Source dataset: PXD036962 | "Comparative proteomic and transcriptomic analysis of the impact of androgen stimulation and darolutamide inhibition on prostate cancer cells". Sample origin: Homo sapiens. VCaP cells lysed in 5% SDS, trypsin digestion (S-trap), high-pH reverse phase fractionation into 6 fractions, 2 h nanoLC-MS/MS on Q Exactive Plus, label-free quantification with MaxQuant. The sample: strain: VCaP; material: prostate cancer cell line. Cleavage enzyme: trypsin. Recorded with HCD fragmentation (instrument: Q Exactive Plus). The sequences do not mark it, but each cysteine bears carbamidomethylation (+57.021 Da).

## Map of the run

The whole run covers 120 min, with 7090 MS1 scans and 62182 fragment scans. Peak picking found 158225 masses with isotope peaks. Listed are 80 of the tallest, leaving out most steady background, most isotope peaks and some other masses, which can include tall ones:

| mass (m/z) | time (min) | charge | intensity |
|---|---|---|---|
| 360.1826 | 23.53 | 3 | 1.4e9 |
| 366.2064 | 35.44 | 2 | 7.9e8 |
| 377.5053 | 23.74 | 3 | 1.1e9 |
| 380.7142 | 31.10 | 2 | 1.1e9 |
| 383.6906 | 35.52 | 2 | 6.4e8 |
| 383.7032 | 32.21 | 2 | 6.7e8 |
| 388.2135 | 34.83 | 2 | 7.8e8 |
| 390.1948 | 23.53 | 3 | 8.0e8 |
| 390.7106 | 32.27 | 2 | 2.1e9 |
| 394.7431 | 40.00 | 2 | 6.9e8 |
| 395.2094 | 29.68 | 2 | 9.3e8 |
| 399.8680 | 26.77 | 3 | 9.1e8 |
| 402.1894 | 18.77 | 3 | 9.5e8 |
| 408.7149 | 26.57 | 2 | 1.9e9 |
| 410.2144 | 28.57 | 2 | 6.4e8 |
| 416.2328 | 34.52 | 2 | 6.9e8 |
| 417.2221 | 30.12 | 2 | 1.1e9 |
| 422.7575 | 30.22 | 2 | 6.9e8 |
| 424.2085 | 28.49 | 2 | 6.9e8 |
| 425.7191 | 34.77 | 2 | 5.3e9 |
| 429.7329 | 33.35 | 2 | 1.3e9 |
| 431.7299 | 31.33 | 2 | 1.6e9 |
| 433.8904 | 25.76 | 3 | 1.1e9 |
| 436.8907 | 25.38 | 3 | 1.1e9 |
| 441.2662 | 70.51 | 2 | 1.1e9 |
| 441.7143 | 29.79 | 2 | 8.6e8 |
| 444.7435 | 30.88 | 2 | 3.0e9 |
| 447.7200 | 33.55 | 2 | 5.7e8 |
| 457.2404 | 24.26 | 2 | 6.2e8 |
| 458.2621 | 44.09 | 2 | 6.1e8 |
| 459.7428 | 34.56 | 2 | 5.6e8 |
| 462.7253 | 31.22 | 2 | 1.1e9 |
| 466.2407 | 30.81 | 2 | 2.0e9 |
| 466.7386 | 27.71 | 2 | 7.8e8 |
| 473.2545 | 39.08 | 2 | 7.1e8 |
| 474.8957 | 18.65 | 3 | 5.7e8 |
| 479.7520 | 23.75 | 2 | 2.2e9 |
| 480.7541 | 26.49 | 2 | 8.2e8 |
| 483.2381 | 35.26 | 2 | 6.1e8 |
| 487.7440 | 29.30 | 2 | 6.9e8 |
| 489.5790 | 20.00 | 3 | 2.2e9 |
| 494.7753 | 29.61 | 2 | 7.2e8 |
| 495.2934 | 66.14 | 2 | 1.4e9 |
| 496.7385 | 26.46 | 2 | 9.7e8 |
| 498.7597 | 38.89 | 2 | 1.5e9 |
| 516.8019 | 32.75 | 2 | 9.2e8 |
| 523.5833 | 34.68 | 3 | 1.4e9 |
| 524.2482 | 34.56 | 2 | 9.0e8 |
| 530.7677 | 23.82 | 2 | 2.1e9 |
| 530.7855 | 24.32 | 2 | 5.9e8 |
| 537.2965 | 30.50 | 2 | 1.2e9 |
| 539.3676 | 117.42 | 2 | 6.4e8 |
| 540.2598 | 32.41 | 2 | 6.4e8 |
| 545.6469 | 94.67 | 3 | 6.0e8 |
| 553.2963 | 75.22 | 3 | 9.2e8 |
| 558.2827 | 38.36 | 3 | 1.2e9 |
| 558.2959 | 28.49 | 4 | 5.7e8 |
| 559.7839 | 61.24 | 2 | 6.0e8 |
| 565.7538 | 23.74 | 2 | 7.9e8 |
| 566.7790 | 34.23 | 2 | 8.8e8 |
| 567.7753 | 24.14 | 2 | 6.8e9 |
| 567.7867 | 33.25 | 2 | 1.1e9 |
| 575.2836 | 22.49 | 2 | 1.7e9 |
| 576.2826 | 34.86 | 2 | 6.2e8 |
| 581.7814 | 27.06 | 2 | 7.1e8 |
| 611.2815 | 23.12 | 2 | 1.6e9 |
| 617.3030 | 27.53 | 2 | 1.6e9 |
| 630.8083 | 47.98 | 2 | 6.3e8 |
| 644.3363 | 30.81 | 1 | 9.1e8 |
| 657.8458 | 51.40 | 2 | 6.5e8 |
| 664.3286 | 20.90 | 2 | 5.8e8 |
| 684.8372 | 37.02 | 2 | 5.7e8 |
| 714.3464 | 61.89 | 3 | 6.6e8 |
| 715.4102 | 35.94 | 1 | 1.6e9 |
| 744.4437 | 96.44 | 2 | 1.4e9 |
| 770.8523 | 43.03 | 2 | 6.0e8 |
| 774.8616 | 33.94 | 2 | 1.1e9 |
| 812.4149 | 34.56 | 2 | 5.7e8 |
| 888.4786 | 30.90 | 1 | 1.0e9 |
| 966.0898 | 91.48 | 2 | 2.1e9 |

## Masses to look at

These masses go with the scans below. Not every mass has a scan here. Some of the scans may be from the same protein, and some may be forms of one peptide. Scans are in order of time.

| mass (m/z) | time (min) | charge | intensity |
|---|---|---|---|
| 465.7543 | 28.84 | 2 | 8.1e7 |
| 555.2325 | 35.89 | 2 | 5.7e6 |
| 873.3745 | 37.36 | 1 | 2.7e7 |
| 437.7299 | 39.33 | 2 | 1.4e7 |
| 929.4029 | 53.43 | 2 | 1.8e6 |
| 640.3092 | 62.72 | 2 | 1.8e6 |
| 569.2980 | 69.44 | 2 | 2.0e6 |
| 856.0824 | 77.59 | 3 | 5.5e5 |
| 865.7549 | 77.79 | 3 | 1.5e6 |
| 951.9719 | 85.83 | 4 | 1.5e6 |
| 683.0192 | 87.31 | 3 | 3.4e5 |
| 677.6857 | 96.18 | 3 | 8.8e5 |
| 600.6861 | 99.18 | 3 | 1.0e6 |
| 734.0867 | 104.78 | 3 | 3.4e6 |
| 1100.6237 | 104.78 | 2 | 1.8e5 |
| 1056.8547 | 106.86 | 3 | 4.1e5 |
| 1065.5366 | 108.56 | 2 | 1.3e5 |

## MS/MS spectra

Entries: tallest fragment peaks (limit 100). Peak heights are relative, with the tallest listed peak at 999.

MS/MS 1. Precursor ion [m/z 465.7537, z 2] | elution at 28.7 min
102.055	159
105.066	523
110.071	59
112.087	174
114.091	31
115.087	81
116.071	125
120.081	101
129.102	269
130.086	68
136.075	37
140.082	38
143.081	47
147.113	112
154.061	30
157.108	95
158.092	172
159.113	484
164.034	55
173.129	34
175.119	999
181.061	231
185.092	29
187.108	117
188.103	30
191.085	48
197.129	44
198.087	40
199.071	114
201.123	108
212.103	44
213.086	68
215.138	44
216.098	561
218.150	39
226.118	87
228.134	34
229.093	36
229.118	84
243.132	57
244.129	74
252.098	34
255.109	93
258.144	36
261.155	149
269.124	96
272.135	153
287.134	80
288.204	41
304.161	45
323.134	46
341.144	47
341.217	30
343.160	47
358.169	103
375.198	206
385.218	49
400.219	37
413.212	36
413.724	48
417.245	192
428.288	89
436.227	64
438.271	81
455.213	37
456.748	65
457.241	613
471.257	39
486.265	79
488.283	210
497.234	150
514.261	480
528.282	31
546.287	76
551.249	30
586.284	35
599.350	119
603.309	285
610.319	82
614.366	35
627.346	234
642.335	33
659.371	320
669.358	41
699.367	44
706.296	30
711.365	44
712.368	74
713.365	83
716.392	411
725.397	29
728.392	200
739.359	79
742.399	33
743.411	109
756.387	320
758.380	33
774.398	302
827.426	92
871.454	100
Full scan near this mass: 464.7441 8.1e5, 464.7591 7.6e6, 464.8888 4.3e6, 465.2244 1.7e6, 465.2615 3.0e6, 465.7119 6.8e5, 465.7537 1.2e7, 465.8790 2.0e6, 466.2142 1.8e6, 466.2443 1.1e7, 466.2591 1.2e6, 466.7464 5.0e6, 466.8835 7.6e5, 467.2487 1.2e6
Peptide candidates:
#1 RDLEIER (confidence 95%)
Peaks accounted for:
- 102.06: imm. E
- 112.09: imm. R-NH3
- 157.11: y1-H2O+
- 158.09: y1-NH3+
- 175.12: y1+
- 255.11: b2-NH3+
- 272.14: b2+
- 287.13: y2-NH3+
- 304.16: y2+
- 385.22: b3+
- 400.22: y3-NH3+
- 417.25: y3+
- 456.75: prec-H2O++
- 457.24: prec-NH3++
- 486.27: a4+
- 497.23: b4-NH3+
- 514.26: b4+
- 528.28: y4-H2O+
- 546.29: y4+
- 599.35: a5+
- 610.32: b5-NH3+
- 627.35: b5+
- 659.37: y5+
- 728.39: a6+
- 739.36: b6-NH3+
- 756.39: b6+
- 774.40: y6+

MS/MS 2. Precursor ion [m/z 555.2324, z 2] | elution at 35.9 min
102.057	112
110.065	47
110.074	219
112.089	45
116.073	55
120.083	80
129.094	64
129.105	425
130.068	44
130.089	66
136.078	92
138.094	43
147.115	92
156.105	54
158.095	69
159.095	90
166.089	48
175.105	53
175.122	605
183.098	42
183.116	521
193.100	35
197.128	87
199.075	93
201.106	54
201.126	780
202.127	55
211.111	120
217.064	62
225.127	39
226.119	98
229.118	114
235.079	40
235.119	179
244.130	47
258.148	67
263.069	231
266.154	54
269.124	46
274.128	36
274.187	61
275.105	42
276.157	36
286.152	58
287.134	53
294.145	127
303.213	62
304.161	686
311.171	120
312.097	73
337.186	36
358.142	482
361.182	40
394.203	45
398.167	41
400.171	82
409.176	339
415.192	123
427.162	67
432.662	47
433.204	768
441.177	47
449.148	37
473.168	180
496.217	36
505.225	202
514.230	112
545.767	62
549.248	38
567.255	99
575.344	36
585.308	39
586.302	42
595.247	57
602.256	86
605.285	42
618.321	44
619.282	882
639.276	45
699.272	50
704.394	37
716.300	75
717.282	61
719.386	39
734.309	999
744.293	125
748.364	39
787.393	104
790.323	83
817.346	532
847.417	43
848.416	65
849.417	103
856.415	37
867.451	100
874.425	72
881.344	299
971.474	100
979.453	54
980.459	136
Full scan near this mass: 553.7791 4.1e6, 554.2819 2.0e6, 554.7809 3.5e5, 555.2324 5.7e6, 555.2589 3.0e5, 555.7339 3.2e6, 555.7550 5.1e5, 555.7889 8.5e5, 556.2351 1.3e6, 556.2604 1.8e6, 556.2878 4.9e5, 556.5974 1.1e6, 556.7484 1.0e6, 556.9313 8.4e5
Peptide candidates:
#1 EVM(+15.99)DWEER (confidence 99%)
Peaks accounted for:
- 229.12: b2+
- 263.07: int M(+15.99)D
- 286.15: y2-H2O+
- 287.13: y2-NH3+
- 304.16: y2+
- 358.14: b3-H2O+
- 409.18: y6-CH4SO++
- 415.19: y3-H2O+
- 432.66: y6-NH3++
- 433.20: y3+
- 441.18: y6++
- 449.15: int M(+15.99)DW
- 473.17: b4-H2O+
- 602.26: y4-NH3+
- 619.28: y4+
- 716.30: y5-H2O+
- 717.28: y5-NH3+
- 734.31: y5+
- 817.35: y6-CH4SO+
- 881.34: y6+

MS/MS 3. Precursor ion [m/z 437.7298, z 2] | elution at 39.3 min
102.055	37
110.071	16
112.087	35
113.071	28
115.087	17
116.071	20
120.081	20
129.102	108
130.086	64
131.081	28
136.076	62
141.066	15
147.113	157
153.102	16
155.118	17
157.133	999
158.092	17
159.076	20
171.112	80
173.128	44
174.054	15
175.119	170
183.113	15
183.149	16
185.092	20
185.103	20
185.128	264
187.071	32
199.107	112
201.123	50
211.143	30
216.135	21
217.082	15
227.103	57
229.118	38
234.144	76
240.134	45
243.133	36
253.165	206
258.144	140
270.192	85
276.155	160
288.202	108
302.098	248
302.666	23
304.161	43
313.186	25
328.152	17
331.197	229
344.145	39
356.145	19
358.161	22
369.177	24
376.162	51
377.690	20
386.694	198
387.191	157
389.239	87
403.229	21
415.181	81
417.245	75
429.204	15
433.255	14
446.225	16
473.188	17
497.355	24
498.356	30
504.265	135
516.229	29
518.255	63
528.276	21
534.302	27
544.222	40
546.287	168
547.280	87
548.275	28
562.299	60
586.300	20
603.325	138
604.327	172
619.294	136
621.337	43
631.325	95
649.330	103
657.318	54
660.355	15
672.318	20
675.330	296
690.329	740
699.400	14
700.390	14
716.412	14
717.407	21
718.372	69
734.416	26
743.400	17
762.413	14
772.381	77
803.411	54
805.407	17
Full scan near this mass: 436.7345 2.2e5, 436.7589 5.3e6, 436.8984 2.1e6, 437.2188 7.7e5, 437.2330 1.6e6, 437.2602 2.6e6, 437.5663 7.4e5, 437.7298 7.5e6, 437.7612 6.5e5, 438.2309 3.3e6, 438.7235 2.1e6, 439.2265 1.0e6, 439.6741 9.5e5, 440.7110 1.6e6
Peptide candidates:
#1 ALADDLEK (confidence 99%)
Peaks accounted for:
- 102.06: imm. E
- 129.10: y1-H2O+
- 130.09: y1-NH3+
- 147.11: y1+
- 157.13: a2+
- 185.13: b2+
- 258.14: y2-H2O+
- 276.16: y2+
- 302.10: int ADD
- 344.15: int DDL
- 358.16: int DLE
- 389.24: y3+
- 415.18: int LADD
- 473.19: int DDLE
- 504.27: y4+
- 619.29: y5+
- 672.32: y6-H2O+
- 690.33: y6+
- 803.41: y7+

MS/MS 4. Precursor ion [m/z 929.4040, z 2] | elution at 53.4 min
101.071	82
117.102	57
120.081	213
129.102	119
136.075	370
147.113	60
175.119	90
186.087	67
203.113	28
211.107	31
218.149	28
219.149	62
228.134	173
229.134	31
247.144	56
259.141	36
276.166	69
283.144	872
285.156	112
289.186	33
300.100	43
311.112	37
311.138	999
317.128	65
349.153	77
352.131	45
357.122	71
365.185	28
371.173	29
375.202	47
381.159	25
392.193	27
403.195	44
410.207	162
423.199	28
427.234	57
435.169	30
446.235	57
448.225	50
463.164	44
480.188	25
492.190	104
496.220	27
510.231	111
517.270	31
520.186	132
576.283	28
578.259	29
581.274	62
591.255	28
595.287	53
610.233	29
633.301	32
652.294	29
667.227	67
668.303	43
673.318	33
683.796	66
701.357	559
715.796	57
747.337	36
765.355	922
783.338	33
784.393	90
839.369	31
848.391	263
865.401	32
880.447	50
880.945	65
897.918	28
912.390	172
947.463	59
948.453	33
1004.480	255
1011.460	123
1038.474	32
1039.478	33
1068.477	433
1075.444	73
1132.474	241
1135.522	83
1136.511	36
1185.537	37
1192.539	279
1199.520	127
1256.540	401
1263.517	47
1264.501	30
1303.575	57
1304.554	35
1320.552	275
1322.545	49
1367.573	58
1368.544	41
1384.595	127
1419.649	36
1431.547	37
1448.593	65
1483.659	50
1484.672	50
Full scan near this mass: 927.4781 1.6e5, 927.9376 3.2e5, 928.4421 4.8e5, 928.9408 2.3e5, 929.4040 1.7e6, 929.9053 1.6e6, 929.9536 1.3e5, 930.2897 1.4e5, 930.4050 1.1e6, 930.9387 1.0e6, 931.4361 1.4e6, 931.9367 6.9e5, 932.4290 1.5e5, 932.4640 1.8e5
Peptide candidates:
#1 YFVQGMGYM(+15.99)PSASM(+15.99)TR (confidence 99%)
Peaks accounted for:
- 101.07: imm. Q
- 120.08: imm. F
- 136.08: imm. Y
- 175.12: y1+
- 186.09: int QG
- 219.15: int FV-CO
- 228.13: int VQ
- 247.14: int FV
- 259.14: y2-NH3+
- 276.17: y2+
- 283.14: a2+
- 285.16: int VQG
- 311.14: b2+
- 317.13: int QGM
- 352.13: int MGY
- 375.20: int FVQ
- 392.19: b3-H2O+
- 410.21: b3+
- 423.20: y3+
- 446.24: y4-CH4SO+
- 510.23: y4+
- 517.27: y5-CH4SO+
- 578.26: b5-NH3+
- 581.27: y5+
- 595.29: b5+
- 668.30: y6+
- 701.36: y7-CH4SO+
- 715.80: y13-H2O++
- 747.34: y7-H2O+
- 765.36: y7+
- 848.39: y8-CH4SO+
- 912.39: y8+
- 1011.46: y9-CH4SO+
- 1068.48: y10-CH4SO+
- 1075.44: y9+
- 1132.47: y10+
- 1199.52: y11-CH4SO+
- 1256.54: y12-CH4SO+
- 1263.52: y11+
- 1384.60: y13-CH4SO+
- 1448.59: y13+
- 1483.66: y14-CH4SO+
- 1484.67: y14-CH4SO+ isotope

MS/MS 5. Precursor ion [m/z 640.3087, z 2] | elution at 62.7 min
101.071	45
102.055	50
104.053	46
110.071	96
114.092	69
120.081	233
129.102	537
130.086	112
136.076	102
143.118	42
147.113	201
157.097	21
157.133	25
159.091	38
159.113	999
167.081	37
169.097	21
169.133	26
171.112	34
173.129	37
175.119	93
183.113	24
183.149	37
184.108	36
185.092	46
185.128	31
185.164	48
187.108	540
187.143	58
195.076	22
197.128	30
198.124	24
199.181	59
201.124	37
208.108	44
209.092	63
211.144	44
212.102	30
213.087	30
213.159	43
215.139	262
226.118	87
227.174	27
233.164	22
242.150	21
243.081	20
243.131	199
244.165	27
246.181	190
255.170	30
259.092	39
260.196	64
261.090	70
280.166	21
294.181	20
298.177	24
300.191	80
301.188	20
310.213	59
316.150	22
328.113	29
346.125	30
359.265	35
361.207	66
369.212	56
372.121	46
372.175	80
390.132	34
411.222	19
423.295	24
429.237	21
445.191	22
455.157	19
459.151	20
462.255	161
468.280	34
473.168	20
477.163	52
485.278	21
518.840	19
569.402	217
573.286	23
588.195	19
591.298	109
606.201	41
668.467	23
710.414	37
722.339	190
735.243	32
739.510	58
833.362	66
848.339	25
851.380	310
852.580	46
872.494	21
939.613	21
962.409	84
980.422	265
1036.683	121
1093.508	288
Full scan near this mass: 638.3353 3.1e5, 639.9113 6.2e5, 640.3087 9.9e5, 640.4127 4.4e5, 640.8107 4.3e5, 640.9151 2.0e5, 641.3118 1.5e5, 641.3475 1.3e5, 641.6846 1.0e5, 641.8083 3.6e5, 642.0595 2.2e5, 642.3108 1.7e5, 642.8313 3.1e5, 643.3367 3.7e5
Peptide candidates:
#1 SVLEEMETDVK (confidence 99%)
Peaks accounted for:
- 102.06: imm. E
- 104.05: imm. M
- 129.10: y1-H2O+
- 130.09: y1-NH3+
- 147.11: y1+
- 159.11: a2+
- 169.10: b2-H2O+
- 185.16: int VL-CO
- 187.11: b2+
- 213.16: int VL
- 215.14: int LE-CO
- 243.08: int EM-H2O
- 243.13: int LE
- 246.18: y2+
- 259.09: int EE
- 261.09: int EM
- 300.19: b3+
- 316.15: int TDV
- 328.11: int ETD-H2O
- 346.13: int ETD
- 361.21: y3+
- 372.12: int EEM-H2O
- 372.18: int LEE
- 390.13: int EEM
- 411.22: b4-H2O+
- 429.24: b4+
- 445.19: int ETDV
- 462.26: y4+
- 477.16: int METD
- 573.29: y5-H2O+
- 591.30: y5+
- 722.34: y6+
- 833.36: y7-H2O+
- 851.38: y7+
- 962.41: y8-H2O+
- 980.42: y8+
- 1093.51: y9+
Likely interfering peptide: KNPSIAVPIVLK [z=2] - y2+ 260.20, y3+ 359.27, y5+ 569.40, y6+ 668.47, b7+ 710.41, y7+ 739.51

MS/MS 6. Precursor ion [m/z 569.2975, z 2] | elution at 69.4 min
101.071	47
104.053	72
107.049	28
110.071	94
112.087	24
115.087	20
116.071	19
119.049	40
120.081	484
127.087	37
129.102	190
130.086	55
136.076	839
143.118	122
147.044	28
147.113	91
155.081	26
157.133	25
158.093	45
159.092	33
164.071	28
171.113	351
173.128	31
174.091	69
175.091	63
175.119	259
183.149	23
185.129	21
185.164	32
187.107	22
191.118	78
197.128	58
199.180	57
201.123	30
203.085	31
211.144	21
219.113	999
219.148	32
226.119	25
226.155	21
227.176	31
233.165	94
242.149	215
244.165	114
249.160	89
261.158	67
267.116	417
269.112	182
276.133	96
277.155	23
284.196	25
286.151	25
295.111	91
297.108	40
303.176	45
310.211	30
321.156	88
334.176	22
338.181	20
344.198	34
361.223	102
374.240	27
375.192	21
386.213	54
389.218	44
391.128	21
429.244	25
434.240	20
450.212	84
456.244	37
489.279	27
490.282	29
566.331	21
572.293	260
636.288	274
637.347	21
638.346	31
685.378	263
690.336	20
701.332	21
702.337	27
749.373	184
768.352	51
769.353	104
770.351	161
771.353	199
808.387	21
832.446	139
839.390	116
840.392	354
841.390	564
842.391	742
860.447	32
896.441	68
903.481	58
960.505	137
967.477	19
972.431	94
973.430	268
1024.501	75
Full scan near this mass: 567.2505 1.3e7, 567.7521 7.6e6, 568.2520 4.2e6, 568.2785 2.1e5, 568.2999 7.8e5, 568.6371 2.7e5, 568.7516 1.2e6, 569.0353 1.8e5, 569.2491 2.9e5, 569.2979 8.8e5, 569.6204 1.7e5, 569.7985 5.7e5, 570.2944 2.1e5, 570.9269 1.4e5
Peptide candidates:
#1 LGAFLWM(+15.99)QR (confidence 99%)
Peaks accounted for:
- 101.07: imm. Q
- 104.05: imm. M
- 112.09: imm. R-NH3
- 120.08: imm. F
- 143.12: a2+
- 158.09: y1-NH3+
- 159.09: imm. W
- 171.11: b2+
- 175.12: y1+
- 242.15: b3+
- 276.13: int GAF
- 286.15: y2-NH3+
- 303.18: y2+
- 361.22: a4+
- 375.19: y5++
- 386.21: y3-CH4SO+
- 389.22: b4+
- 450.21: y3+
- 572.29: y4-CH4SO+
- 636.29: y4+
- 685.38: y5-CH4SO+
- 749.37: y5+
- 832.45: y6-CH4SO+
- 896.44: y6+
- 903.48: y7-CH4SO+
- 960.51: y8-CH4SO+
- 967.48: y7+
- 1024.50: y8+

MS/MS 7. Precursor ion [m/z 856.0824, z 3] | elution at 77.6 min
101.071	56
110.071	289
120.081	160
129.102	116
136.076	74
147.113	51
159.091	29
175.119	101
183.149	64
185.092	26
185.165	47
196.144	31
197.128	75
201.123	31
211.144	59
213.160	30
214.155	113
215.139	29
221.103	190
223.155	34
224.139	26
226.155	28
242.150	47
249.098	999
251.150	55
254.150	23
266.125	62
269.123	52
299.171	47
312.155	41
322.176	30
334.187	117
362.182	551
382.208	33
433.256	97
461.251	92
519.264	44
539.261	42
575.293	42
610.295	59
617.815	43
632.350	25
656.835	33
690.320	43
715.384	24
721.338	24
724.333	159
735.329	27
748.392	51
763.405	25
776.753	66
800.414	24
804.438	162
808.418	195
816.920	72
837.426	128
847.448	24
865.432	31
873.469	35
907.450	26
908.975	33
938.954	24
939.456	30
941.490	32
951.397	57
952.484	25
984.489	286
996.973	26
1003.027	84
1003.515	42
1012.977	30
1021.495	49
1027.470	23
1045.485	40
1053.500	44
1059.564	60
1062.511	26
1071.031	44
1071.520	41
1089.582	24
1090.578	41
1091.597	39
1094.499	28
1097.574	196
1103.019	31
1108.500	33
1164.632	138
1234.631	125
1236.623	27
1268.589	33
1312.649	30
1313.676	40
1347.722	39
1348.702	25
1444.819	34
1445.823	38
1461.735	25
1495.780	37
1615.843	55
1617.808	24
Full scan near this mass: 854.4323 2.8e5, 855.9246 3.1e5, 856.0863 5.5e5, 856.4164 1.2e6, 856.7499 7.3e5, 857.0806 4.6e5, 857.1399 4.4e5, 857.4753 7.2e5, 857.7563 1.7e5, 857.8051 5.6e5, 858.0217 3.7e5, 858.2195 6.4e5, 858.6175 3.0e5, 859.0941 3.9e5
Peptide candidates:
#1 (-17.03)-QHIVNDM(+15.99)NPGNLHLFINAYNSR (confidence 99%)
Peaks accounted for:
- 101.07: imm. Q
- 110.07: imm. H
- 120.08: imm. F
- 136.08: imm. Y
- 175.12: y1+
- 185.17: int IV-CO
- 213.16: int IV
- 221.10: a2+
- 223.16: int HI-CO
- 249.10: b2+
- 251.15: int HI
- 269.12: int NPG
- 299.17: int INA
- 334.19: a3+
- 362.18: b3+
- 382.21: int PGNL
- 433.26: a4+
- 461.25: b4+
- 519.26: int PGNLH
- 539.26: y4+
- 575.29: b5+
- 610.30: y5+
- 617.82: y10++
- 632.35: int PGNLHL
- 690.32: b6+
- 724.33: y6+
- 735.33: b13++
- 808.42: y14++
- 837.43: y7+
- 865.43: y15++
- 938.95: y16++
- 939.46: y16++ isotope
- 951.40: b8+
- 984.49: y8+
- 1021.50: y18-CH4SO++
- 1053.50: y18++
- 1071.03: y19-CH4SO++
- 1094.50: y19-NH3++
- 1097.57: y9+
- 1103.02: y19++
- 1234.63: y10+
- 1347.72: y11+
- 1461.74: y12+
- 1615.84: y14+

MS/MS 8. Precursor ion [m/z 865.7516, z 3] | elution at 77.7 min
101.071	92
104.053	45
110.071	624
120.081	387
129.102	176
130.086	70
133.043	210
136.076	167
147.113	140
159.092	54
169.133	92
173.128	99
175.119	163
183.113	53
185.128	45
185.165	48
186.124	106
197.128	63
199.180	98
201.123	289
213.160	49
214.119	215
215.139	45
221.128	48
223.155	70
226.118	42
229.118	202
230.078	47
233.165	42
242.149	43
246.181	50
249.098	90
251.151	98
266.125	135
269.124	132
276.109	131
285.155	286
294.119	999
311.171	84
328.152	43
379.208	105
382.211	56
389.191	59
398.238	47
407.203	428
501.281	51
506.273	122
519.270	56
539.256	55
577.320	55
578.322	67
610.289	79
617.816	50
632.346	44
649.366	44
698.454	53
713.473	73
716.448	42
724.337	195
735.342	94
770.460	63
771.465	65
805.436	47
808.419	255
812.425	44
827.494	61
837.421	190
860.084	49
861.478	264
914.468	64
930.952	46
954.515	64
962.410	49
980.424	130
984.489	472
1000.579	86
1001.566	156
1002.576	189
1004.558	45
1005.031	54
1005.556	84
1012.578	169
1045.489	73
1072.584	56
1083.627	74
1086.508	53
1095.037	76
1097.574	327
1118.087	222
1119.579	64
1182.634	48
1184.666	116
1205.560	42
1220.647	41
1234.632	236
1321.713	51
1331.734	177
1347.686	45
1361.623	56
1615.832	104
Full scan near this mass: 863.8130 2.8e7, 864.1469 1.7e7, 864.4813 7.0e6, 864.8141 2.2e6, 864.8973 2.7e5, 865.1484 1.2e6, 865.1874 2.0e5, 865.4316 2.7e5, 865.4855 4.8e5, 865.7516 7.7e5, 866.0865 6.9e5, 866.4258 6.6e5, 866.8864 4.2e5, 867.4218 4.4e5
Against scan 7, this peptide measures about 29.01 Da heavier. Recurring here: scan 7's y6+, y7+, y8+, y9+, y10+, y10++, y14+ and y14++. Moved by the same mass: scan 7's b8+ to 980.42.
Peptide candidates:
#1 (+27.99)-QHIVNDMNPGNLHLFINAYNSR (confidence 90%)
Peaks accounted for:
- 101.07: imm. Q
- 104.05: imm. M
- 110.07: imm. H
- 120.08: imm. F
- 136.08: imm. Y
- 175.12: y1+
- 185.17: int IV-CO
- 186.12: int VN-CO
- 213.16: int IV
- 214.12: int VN
- 223.16: int HI-CO
- 230.08: int ND
- 251.15: int HI
- 266.13: a2+
- 269.12: int NPG
- 276.11: b2-H2O+
- 285.16: int GNL
- 294.12: b2+
- 379.21: a3+
- 382.21: int PGNL
- 389.19: b3-H2O+
- 407.20: b3+
- 506.27: b4+
- 519.27: int PGNLH
- 539.26: y4+
- 610.29: y5+
- 617.82: y10++
- 632.35: int PGNLHL
- 724.34: y6+
- 735.34: b6+
- 808.42: y14++
- 837.42: y7+
- 860.08: prec-NH3+++
- 930.95: y16++
- 962.41: b8-H2O+
- 980.42: b8+
- 984.49: y8+
- 1045.49: y18++
- 1086.51: y19-NH3++
- 1095.04: y19++
- 1097.57: y9+
- 1234.63: y10+
- 1361.62: b12+
- 1615.83: y14+

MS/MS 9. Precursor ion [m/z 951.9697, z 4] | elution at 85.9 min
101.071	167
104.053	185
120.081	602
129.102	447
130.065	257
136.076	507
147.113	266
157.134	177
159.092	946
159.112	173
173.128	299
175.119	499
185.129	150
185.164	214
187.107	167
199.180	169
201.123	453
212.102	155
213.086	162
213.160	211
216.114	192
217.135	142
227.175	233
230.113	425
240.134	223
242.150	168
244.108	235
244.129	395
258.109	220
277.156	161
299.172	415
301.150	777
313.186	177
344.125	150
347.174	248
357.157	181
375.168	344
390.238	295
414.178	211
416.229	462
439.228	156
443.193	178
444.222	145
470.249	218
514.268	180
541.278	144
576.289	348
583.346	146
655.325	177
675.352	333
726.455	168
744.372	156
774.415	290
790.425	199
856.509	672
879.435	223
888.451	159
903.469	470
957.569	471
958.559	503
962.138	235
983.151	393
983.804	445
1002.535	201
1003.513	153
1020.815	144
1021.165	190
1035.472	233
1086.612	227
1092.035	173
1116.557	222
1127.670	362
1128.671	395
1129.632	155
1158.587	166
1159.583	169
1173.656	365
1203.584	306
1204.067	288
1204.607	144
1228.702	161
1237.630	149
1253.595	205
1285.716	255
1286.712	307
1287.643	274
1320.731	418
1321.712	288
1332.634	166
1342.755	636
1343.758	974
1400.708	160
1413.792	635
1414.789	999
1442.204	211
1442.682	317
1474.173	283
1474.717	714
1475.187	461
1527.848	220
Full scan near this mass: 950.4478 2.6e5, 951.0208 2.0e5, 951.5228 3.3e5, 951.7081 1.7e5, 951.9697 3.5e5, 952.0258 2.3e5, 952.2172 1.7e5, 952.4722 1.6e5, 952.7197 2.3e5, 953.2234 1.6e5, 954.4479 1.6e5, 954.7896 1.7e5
Peptide candidates:
#1 ISGWTQALPDMVVSHLFGKEEM(+15.99)QSN(+0.98)VEVVHTYR (confidence 90%)
Peaks accounted for:
- 101.07: imm. Q
- 104.05: imm. M
- 120.08: imm. F
- 136.08: imm. Y
- 159.09: imm. W
- 173.13: a2+
- 175.12: y1+
- 201.12: b2+
- 240.13: b3-H2O+
- 301.15: int TQA
- 313.19: int QAL
- 344.13: int PDM
- 416.23: a4+
- 439.23: y3+
- 443.19: int PDMV
- 444.22: b4+
- 576.29: y4+
- 655.33: b6-H2O+
- 675.35: y5+
- 744.37: b7+
- 774.42: y6+
- 903.47: y7+
- 1002.54: y8+
- 1021.17: y26+++
- 1035.47: y17++
- 1092.04: y18++
- 1204.07: y20++
- 1204.61: y10+
- 1253.60: y21++
- 1332.63: y11+
- 1442.68: b26-H2O++
- 1474.72: y25++

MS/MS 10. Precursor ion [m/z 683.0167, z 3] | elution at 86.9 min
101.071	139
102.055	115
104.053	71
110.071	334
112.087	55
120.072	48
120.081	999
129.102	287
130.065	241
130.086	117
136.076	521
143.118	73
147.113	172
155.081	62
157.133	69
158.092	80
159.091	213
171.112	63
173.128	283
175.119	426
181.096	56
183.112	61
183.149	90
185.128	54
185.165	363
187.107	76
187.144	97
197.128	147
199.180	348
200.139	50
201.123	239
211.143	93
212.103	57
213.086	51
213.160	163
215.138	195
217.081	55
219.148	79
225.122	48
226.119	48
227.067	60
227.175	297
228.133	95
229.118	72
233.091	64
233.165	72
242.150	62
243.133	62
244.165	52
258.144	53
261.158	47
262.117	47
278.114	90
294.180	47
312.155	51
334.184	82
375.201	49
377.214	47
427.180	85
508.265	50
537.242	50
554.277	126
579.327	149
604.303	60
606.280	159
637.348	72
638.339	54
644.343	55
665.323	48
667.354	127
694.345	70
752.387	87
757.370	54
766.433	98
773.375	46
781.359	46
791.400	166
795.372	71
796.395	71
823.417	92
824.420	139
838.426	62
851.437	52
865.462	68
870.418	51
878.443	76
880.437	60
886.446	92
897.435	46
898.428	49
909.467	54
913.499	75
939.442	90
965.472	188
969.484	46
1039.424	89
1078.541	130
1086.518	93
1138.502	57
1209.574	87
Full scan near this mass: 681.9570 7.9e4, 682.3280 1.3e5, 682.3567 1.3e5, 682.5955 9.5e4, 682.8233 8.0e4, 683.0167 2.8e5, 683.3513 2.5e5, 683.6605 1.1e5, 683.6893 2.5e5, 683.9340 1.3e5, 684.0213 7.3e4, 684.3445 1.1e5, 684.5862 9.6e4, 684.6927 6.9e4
Peptide candidates:
#1 VLDLLM(+15.99)HMLSSPDYQIR (confidence 65%)
#2 VLDLLMHM(+15.99)LSSPDYQIR (confidence 35%)
Peaks accounted for, taking the likeliest candidate:
- 101.07: imm. Q
- 104.05: imm. M
- 110.07: imm. H
- 112.09: imm. R-NH3
- 136.08: imm. Y
- 158.09: y1-NH3+
- 175.12: y1+
- 185.17: a2+
- 213.16: b2+
- 579.33: y4+
- 665.32: y11-NH3++
- 694.35: y5+
- 791.40: y6+
- 795.37: y13-NH3++
- 851.44: y14-H2O++
- 878.44: y7+
- 880.44: b15++
- 965.47: y8+
- 969.48: b8+
- 1078.54: y9+
- 1209.57: y10+

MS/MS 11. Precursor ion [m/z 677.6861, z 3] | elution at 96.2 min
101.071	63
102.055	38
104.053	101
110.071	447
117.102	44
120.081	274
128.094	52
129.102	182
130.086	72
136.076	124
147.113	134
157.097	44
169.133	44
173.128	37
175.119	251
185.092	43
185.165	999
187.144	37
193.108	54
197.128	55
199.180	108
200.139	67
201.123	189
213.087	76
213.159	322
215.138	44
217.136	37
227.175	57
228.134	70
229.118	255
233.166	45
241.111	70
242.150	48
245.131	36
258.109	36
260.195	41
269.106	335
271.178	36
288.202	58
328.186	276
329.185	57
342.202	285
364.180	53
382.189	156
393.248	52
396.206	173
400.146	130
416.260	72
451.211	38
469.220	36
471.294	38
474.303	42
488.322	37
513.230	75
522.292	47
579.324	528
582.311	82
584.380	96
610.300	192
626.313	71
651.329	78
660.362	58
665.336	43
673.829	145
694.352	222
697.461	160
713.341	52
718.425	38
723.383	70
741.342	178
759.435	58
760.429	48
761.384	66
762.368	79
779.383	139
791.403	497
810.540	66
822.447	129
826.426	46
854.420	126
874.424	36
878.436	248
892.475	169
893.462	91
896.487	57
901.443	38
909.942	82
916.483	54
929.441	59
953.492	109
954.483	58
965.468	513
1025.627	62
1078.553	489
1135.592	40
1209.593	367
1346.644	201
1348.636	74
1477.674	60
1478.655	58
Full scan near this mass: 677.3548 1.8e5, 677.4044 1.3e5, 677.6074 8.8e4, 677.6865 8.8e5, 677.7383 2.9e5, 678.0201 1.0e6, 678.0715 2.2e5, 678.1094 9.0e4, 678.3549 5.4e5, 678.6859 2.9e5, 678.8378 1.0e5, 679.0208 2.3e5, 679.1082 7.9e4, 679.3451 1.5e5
Peptide candidates:
#1 VLDLLMHMLSSPDYQIR (confidence 99%)
Peaks accounted for:
- 101.07: imm. Q
- 104.05: imm. M
- 110.07: imm. H
- 136.08: imm. Y
- 157.10: int SP-CO
- 173.13: int LS-CO
- 175.12: y1+
- 185.09: int SP
- 185.17: a2+
- 199.18: int LL-CO
- 201.12: int LS
- 213.09: int PD
- 213.16: b2+
- 217.14: int LM-CO
- 227.18: int LL
- 229.12: int LD
- 241.11: int MH-CO
- 242.15: int QI
- 245.13: int LM
- 269.11: int MH
- 271.18: y2-NH3+
- 288.20: y2+
- 328.19: b3+
- 342.20: int LDL
- 382.19: int LMH
- 396.21: y6++
- 400.15: int MHM
- 416.26: y3+
- 469.22: int HMLS
- 513.23: int LMHM
- 579.32: y4+
- 673.83: y11++
- 694.35: y5+
- 791.40: y6+
- 822.45: b7+
- 878.44: y7+
- 909.94: y15++
- 953.49: b8+
- 965.47: y8+
- 1078.55: y9+
- 1135.59: b10-H2O+
- 1209.59: y10+
- 1346.64: y11+
Likely interfering peptide: KQTLILLTNLLQEEFVK [z=3] - y1+ 147.11, y3+ 393.25, b4+ 471.29, y4+ 522.29, b5+ 584.38, y5+ 651.33, b6+ 697.46, b7+ 810.54, y7+ 892.48, b9+ 1025.63

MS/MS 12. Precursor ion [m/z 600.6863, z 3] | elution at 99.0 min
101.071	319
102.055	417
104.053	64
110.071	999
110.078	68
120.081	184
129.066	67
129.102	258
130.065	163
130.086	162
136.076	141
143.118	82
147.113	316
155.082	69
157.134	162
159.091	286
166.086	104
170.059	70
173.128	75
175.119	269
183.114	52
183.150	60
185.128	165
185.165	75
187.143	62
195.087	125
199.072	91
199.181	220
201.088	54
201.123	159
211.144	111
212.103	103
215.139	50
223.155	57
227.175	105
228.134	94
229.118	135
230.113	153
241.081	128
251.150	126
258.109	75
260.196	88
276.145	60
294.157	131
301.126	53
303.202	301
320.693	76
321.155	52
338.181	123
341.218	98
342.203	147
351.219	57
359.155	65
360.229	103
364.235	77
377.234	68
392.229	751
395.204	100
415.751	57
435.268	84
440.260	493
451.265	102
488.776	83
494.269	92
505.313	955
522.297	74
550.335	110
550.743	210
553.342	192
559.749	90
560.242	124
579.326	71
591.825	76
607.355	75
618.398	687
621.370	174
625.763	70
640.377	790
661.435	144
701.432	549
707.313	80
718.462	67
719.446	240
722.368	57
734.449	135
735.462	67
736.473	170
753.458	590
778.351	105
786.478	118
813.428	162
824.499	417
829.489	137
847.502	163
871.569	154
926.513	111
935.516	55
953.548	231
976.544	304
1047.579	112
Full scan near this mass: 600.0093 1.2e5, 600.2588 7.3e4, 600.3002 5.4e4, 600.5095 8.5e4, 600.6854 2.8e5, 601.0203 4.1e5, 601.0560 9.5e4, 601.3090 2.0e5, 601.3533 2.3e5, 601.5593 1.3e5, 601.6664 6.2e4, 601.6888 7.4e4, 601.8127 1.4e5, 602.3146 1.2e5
Peptide candidates:
#1 (+27.99)-ILHLLTQEALSIHGVK (confidence 75%)
Peaks accounted for:
- 101.07: imm. Q
- 102.06: imm. E
- 110.07: imm. H
- 129.10: y1-H2O+
- 130.09: y1-NH3+
- 147.11: y1+
- 157.13: int AL-CO
- 173.13: int LS-CO
- 183.11: int LS-H2O
- 185.13: int AL
- 187.14: int LT-CO
- 195.09: int HG
- 201.09: int EA
- 201.12: int LS
- 212.10: int TQ-H2O
- 215.14: int LT
- 223.16: int LH-CO
- 227.18: a2+
- 230.11: int TQ
- 251.15: int LH
- 258.11: int QE
- 294.16: int HGV
- 303.20: y3+
- 320.69: y6++
- 338.18: int SIH
- 351.22: b6-H2O++
- 359.16: int TQE
- 360.23: b6++
- 364.24: a3+
- 377.23: y7++
- 392.23: b3+
- 395.20: int SIHG
- 440.26: y4+
- 451.27: int LSIH
- 488.78: b8++
- 505.31: b4+
- 553.34: y5+
- 591.83: y11++
- 618.40: b5+
- 640.38: y6+
- 701.43: b6-H2O+
- 719.45: b6+
- 753.46: y7+
- 824.50: y8+
- 829.49: b7-H2O+
- 847.50: b7+
- 953.55: y9+
- 976.54: b8+
- 1047.58: b9+

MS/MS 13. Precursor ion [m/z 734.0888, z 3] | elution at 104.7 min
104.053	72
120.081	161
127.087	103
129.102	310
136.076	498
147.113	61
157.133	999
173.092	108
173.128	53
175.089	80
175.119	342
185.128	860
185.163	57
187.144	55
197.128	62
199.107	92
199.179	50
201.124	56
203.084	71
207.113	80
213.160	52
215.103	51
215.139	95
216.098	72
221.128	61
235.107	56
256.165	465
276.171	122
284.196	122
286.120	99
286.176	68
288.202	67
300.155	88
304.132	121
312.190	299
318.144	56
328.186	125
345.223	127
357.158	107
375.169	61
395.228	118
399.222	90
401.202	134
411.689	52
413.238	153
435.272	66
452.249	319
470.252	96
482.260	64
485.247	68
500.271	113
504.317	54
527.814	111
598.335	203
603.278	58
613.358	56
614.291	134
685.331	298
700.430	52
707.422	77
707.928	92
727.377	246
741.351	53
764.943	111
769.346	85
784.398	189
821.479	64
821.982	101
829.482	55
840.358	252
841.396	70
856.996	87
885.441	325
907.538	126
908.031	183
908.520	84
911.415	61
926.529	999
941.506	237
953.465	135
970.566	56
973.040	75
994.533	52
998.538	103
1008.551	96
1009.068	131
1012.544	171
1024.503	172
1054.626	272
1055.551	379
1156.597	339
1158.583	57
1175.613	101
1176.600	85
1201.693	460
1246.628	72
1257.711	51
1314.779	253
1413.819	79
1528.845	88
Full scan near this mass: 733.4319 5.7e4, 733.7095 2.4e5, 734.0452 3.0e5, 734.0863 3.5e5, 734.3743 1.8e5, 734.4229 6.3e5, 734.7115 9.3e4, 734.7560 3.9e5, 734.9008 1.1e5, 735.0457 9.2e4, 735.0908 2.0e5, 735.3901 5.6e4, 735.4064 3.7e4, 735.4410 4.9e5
Peptide candidates:
#1 ALAMTALDVIFKPELLEGIR (confidence 99%)
Peaks accounted for:
- 104.05: imm. M
- 120.08: imm. F
- 157.13: a2+
- 173.09: int TA
- 175.09: int AM-CO
- 175.12: y1+
- 185.13: b2+
- 185.16: int VI-CO
- 203.08: int AM
- 213.16: int VI
- 215.10: int DV
- 256.17: b3+
- 276.17: int FK
- 286.12: int AMT-H2O
- 286.18: int TAL
- 288.20: y2+
- 300.16: int ALD
- 304.13: int AMT
- 328.19: int LDV
- 345.22: y3+
- 375.17: int AMTA
- 399.22: int ALDV
- 401.20: int TALD
- 413.24: int LLEG
- 527.81: y9++
- 700.43: y6+
- 707.42: y12++
- 707.93: y12++ isotope
- 764.94: y13++
- 821.48: y14++
- 821.98: y14++ isotope
- 829.48: y7+
- 857.00: y15++
- 907.54: y16++
- 908.52: y8-H2O+
- 926.53: y8+
- 973.04: y17++
- 1008.55: y18++
- 1054.63: y9+
- 1201.69: y10+
- 1257.71: b12-NH3+
- 1314.78: y11+
- 1413.82: y12+
- 1528.85: y13+

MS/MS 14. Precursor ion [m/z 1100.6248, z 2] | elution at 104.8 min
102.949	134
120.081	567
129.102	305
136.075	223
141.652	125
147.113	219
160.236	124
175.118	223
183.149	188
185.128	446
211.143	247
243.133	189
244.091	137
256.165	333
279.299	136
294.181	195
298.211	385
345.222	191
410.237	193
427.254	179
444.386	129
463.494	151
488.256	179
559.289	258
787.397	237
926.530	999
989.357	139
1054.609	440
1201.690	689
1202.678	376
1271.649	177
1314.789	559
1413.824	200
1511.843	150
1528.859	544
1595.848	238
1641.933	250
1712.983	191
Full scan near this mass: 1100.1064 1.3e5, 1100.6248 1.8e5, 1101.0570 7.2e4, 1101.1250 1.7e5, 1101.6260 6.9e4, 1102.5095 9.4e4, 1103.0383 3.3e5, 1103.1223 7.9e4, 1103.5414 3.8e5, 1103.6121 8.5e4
Same neutral mass as scan 13, in a different charge state and at about the same time. Shared peaks include scan 13's y1+, y3+, y8+, y9+, y10+, y11+, y12+ and y13+.
Peptide candidates:
#1 ALAMTALDVIFKPELLEGIR (confidence 99%)
Peaks accounted for:
- 120.08: imm. F
- 175.12: y1+
- 185.13: b2+
- 243.13: int EL
- 256.17: b3+
- 345.22: y3+
- 488.26: b5+
- 559.29: b6+
- 787.40: b8+
- 926.53: y8+
- 1054.61: y9+
- 1201.69: y10+
- 1314.79: y11+
- 1413.82: y12+
- 1511.84: y13-NH3+
- 1528.86: y13+
- 1641.93: y14+
- 1712.98: y15+

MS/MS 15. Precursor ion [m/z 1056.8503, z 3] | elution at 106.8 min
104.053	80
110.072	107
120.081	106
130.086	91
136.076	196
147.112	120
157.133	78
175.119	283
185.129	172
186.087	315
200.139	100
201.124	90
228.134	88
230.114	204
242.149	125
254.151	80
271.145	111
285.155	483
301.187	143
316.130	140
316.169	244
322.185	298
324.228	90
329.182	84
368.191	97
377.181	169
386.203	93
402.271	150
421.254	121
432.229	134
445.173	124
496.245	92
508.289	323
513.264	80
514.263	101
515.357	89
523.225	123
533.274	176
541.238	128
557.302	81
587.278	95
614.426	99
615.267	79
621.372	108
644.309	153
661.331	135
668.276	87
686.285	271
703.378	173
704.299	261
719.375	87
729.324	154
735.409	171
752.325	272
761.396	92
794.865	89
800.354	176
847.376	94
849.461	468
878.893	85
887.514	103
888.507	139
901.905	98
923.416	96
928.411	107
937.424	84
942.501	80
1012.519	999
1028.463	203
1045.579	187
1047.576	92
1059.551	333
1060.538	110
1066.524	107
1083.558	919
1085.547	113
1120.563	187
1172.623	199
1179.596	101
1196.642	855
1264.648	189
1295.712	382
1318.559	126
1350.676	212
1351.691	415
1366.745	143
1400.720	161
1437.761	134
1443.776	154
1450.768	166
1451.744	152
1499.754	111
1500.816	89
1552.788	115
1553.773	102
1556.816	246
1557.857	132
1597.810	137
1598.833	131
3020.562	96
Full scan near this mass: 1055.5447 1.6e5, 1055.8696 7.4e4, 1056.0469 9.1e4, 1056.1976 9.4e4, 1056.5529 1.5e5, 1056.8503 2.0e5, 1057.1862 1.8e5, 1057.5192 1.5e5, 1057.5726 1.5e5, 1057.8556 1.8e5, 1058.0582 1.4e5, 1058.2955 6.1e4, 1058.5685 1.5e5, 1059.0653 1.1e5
Peptide candidates:
#1 ASHSASYPW(+31.99)EGLNALDAAVLAYNNLSVFR (confidence 80%)
Peaks accounted for:
- 110.07: imm. H
- 120.08: imm. F
- 136.08: imm. Y
- 157.13: int AL-CO
- 175.12: y1+
- 185.13: int AL
- 186.09: int NA
- 200.14: int LN-CO
- 201.12: int LS
- 228.13: int LN
- 242.15: int AAV
- 285.16: int GLN
- 316.13: int PW(+31.99)
- 322.19: y2+
- 421.25: y3+
- 445.17: int PW(+31.99)E
- 508.29: y4+
- 523.23: b6-H2O+
- 533.27: y9-H2O++
- 541.24: b6+
- 621.37: y5+
- 686.29: b7-H2O+
- 704.30: b7+
- 729.32: int PW(+31.99)EGLN
- 735.41: y6+
- 752.33: b14++
- 800.35: b15-NH3++
- 849.46: y7+
- 901.91: b17++
- 928.41: b18-H2O++
- 937.42: b18++
- 1012.52: y8+
- 1066.52: y9-NH3+
- 1083.56: y9+
- 1179.60: y10-NH3+
- 1196.64: y10+
- 1295.71: y11+
- 1318.56: b12+
- 1366.75: y12+
- 1437.76: y13+
- 1552.79: y14+

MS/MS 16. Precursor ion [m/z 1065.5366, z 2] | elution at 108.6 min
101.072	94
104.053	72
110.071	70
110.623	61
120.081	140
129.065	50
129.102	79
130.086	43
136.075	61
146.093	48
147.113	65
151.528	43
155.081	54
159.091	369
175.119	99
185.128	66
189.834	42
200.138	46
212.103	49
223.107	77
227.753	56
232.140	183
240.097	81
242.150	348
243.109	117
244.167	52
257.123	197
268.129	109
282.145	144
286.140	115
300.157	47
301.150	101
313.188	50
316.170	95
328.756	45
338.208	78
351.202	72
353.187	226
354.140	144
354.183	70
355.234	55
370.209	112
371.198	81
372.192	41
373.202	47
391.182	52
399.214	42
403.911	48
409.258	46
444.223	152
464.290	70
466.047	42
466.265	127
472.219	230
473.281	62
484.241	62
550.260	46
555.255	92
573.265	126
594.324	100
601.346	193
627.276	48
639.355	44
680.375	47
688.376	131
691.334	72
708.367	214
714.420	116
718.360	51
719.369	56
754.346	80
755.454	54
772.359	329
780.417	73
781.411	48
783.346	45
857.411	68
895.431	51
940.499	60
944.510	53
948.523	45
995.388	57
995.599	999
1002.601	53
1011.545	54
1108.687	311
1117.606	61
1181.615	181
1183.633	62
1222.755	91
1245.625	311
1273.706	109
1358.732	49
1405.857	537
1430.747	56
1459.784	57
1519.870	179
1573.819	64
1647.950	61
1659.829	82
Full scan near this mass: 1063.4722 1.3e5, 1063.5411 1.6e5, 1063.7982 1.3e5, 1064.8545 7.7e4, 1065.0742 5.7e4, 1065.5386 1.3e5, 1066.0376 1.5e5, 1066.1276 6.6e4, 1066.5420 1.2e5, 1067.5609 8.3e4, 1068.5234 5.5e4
Peptide candidates:
#1 (+27.99)-ISGWTQALPDM(+15.99)VVSHLFGK (confidence 85%)
Peaks accounted for:
- 101.07: imm. Q
- 104.05: imm. M
- 110.07: imm. H
- 120.08: imm. F
- 129.10: y1-H2O+
- 130.09: y1-NH3+
- 147.11: y1+
- 159.09: imm. W
- 268.13: b3-H2O+
- 286.14: b3+
- 301.15: int TQA
- 313.19: int QAL
- 351.20: y3+
- 444.22: a4+
- 464.29: y4+
- 472.22: b4+
- 555.26: b5-H2O+
- 573.27: b5+
- 601.35: y5+
- 688.38: y6+
- 754.35: b7-H2O+
- 772.36: b7+
- 1245.63: y11+
- 1358.73: y12+

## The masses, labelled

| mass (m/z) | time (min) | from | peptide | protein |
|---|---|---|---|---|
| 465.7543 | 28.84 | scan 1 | RDLEIER | NDRG1 (or a close relative) |
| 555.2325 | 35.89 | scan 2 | EVM(+15.99)DWEER | MAPK9 |
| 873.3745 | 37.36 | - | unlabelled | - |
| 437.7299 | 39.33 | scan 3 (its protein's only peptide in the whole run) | ALADDLEK | SAAL1 (rests on one peptide) |
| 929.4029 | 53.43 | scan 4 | YFVQGMGYM(+15.99)PSASM(+15.99)TR | NDRG1 |
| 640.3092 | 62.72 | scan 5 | SVLEEMETDVK | CUL7 |
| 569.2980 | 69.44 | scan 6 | LGAFLWM(+15.99)QR | TCEAL4 (or a close relative) |
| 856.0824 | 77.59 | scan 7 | (-17.03)-QHIVNDM(+15.99)NPGNLHLFINAYNSR | NDRG1 |
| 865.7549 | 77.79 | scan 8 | (+27.99)-QHIVNDMNPGNLHLFINAYNSR | NDRG1 |
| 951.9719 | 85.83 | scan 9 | ISGWTQALPDMVVSHLFGKEEM(+15.99)QSN(+0.98)VEVVHTYR | NDRG1 |
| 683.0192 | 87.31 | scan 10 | VLDLLM(+15.99)HMLSSPDYQIR (site uncertain) | CUL7 |
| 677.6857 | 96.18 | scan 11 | VLDLLMHMLSSPDYQIR | CUL7 |
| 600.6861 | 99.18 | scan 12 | (+27.99)-ILHLLTQEALSIHGVK (uncertain) | ALDH18A1, if the peptide is right |
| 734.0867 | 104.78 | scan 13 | ALAMTALDVIFKPELLEGIR | PM20D2 |
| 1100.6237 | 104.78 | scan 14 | ALAMTALDVIFKPELLEGIR | PM20D2 |
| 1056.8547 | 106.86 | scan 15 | ASHSASYPW(+31.99)EGLNALDAAVLAYNNLSVFR (uncertain) | PM20D2, if the peptide is right |
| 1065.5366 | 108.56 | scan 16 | (+27.99)-ISGWTQALPDM(+15.99)VVSHLFGK | NDRG1 |

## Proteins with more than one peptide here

- Scans 1, 4, 7, 8, 9 and 16: 5 peptides of Protein NDRG1 (NDRG1, Q92597). These scans cover residues 180-241 and 307-322 of its 394 residues. 1 of the peptides could also come from a close relative.
- Scans 5, 10 and 11: 2 peptides of Cullin-7 (CUL7, Q14999). These scans cover residues 105-115 and 162-178 of its 1698 residues.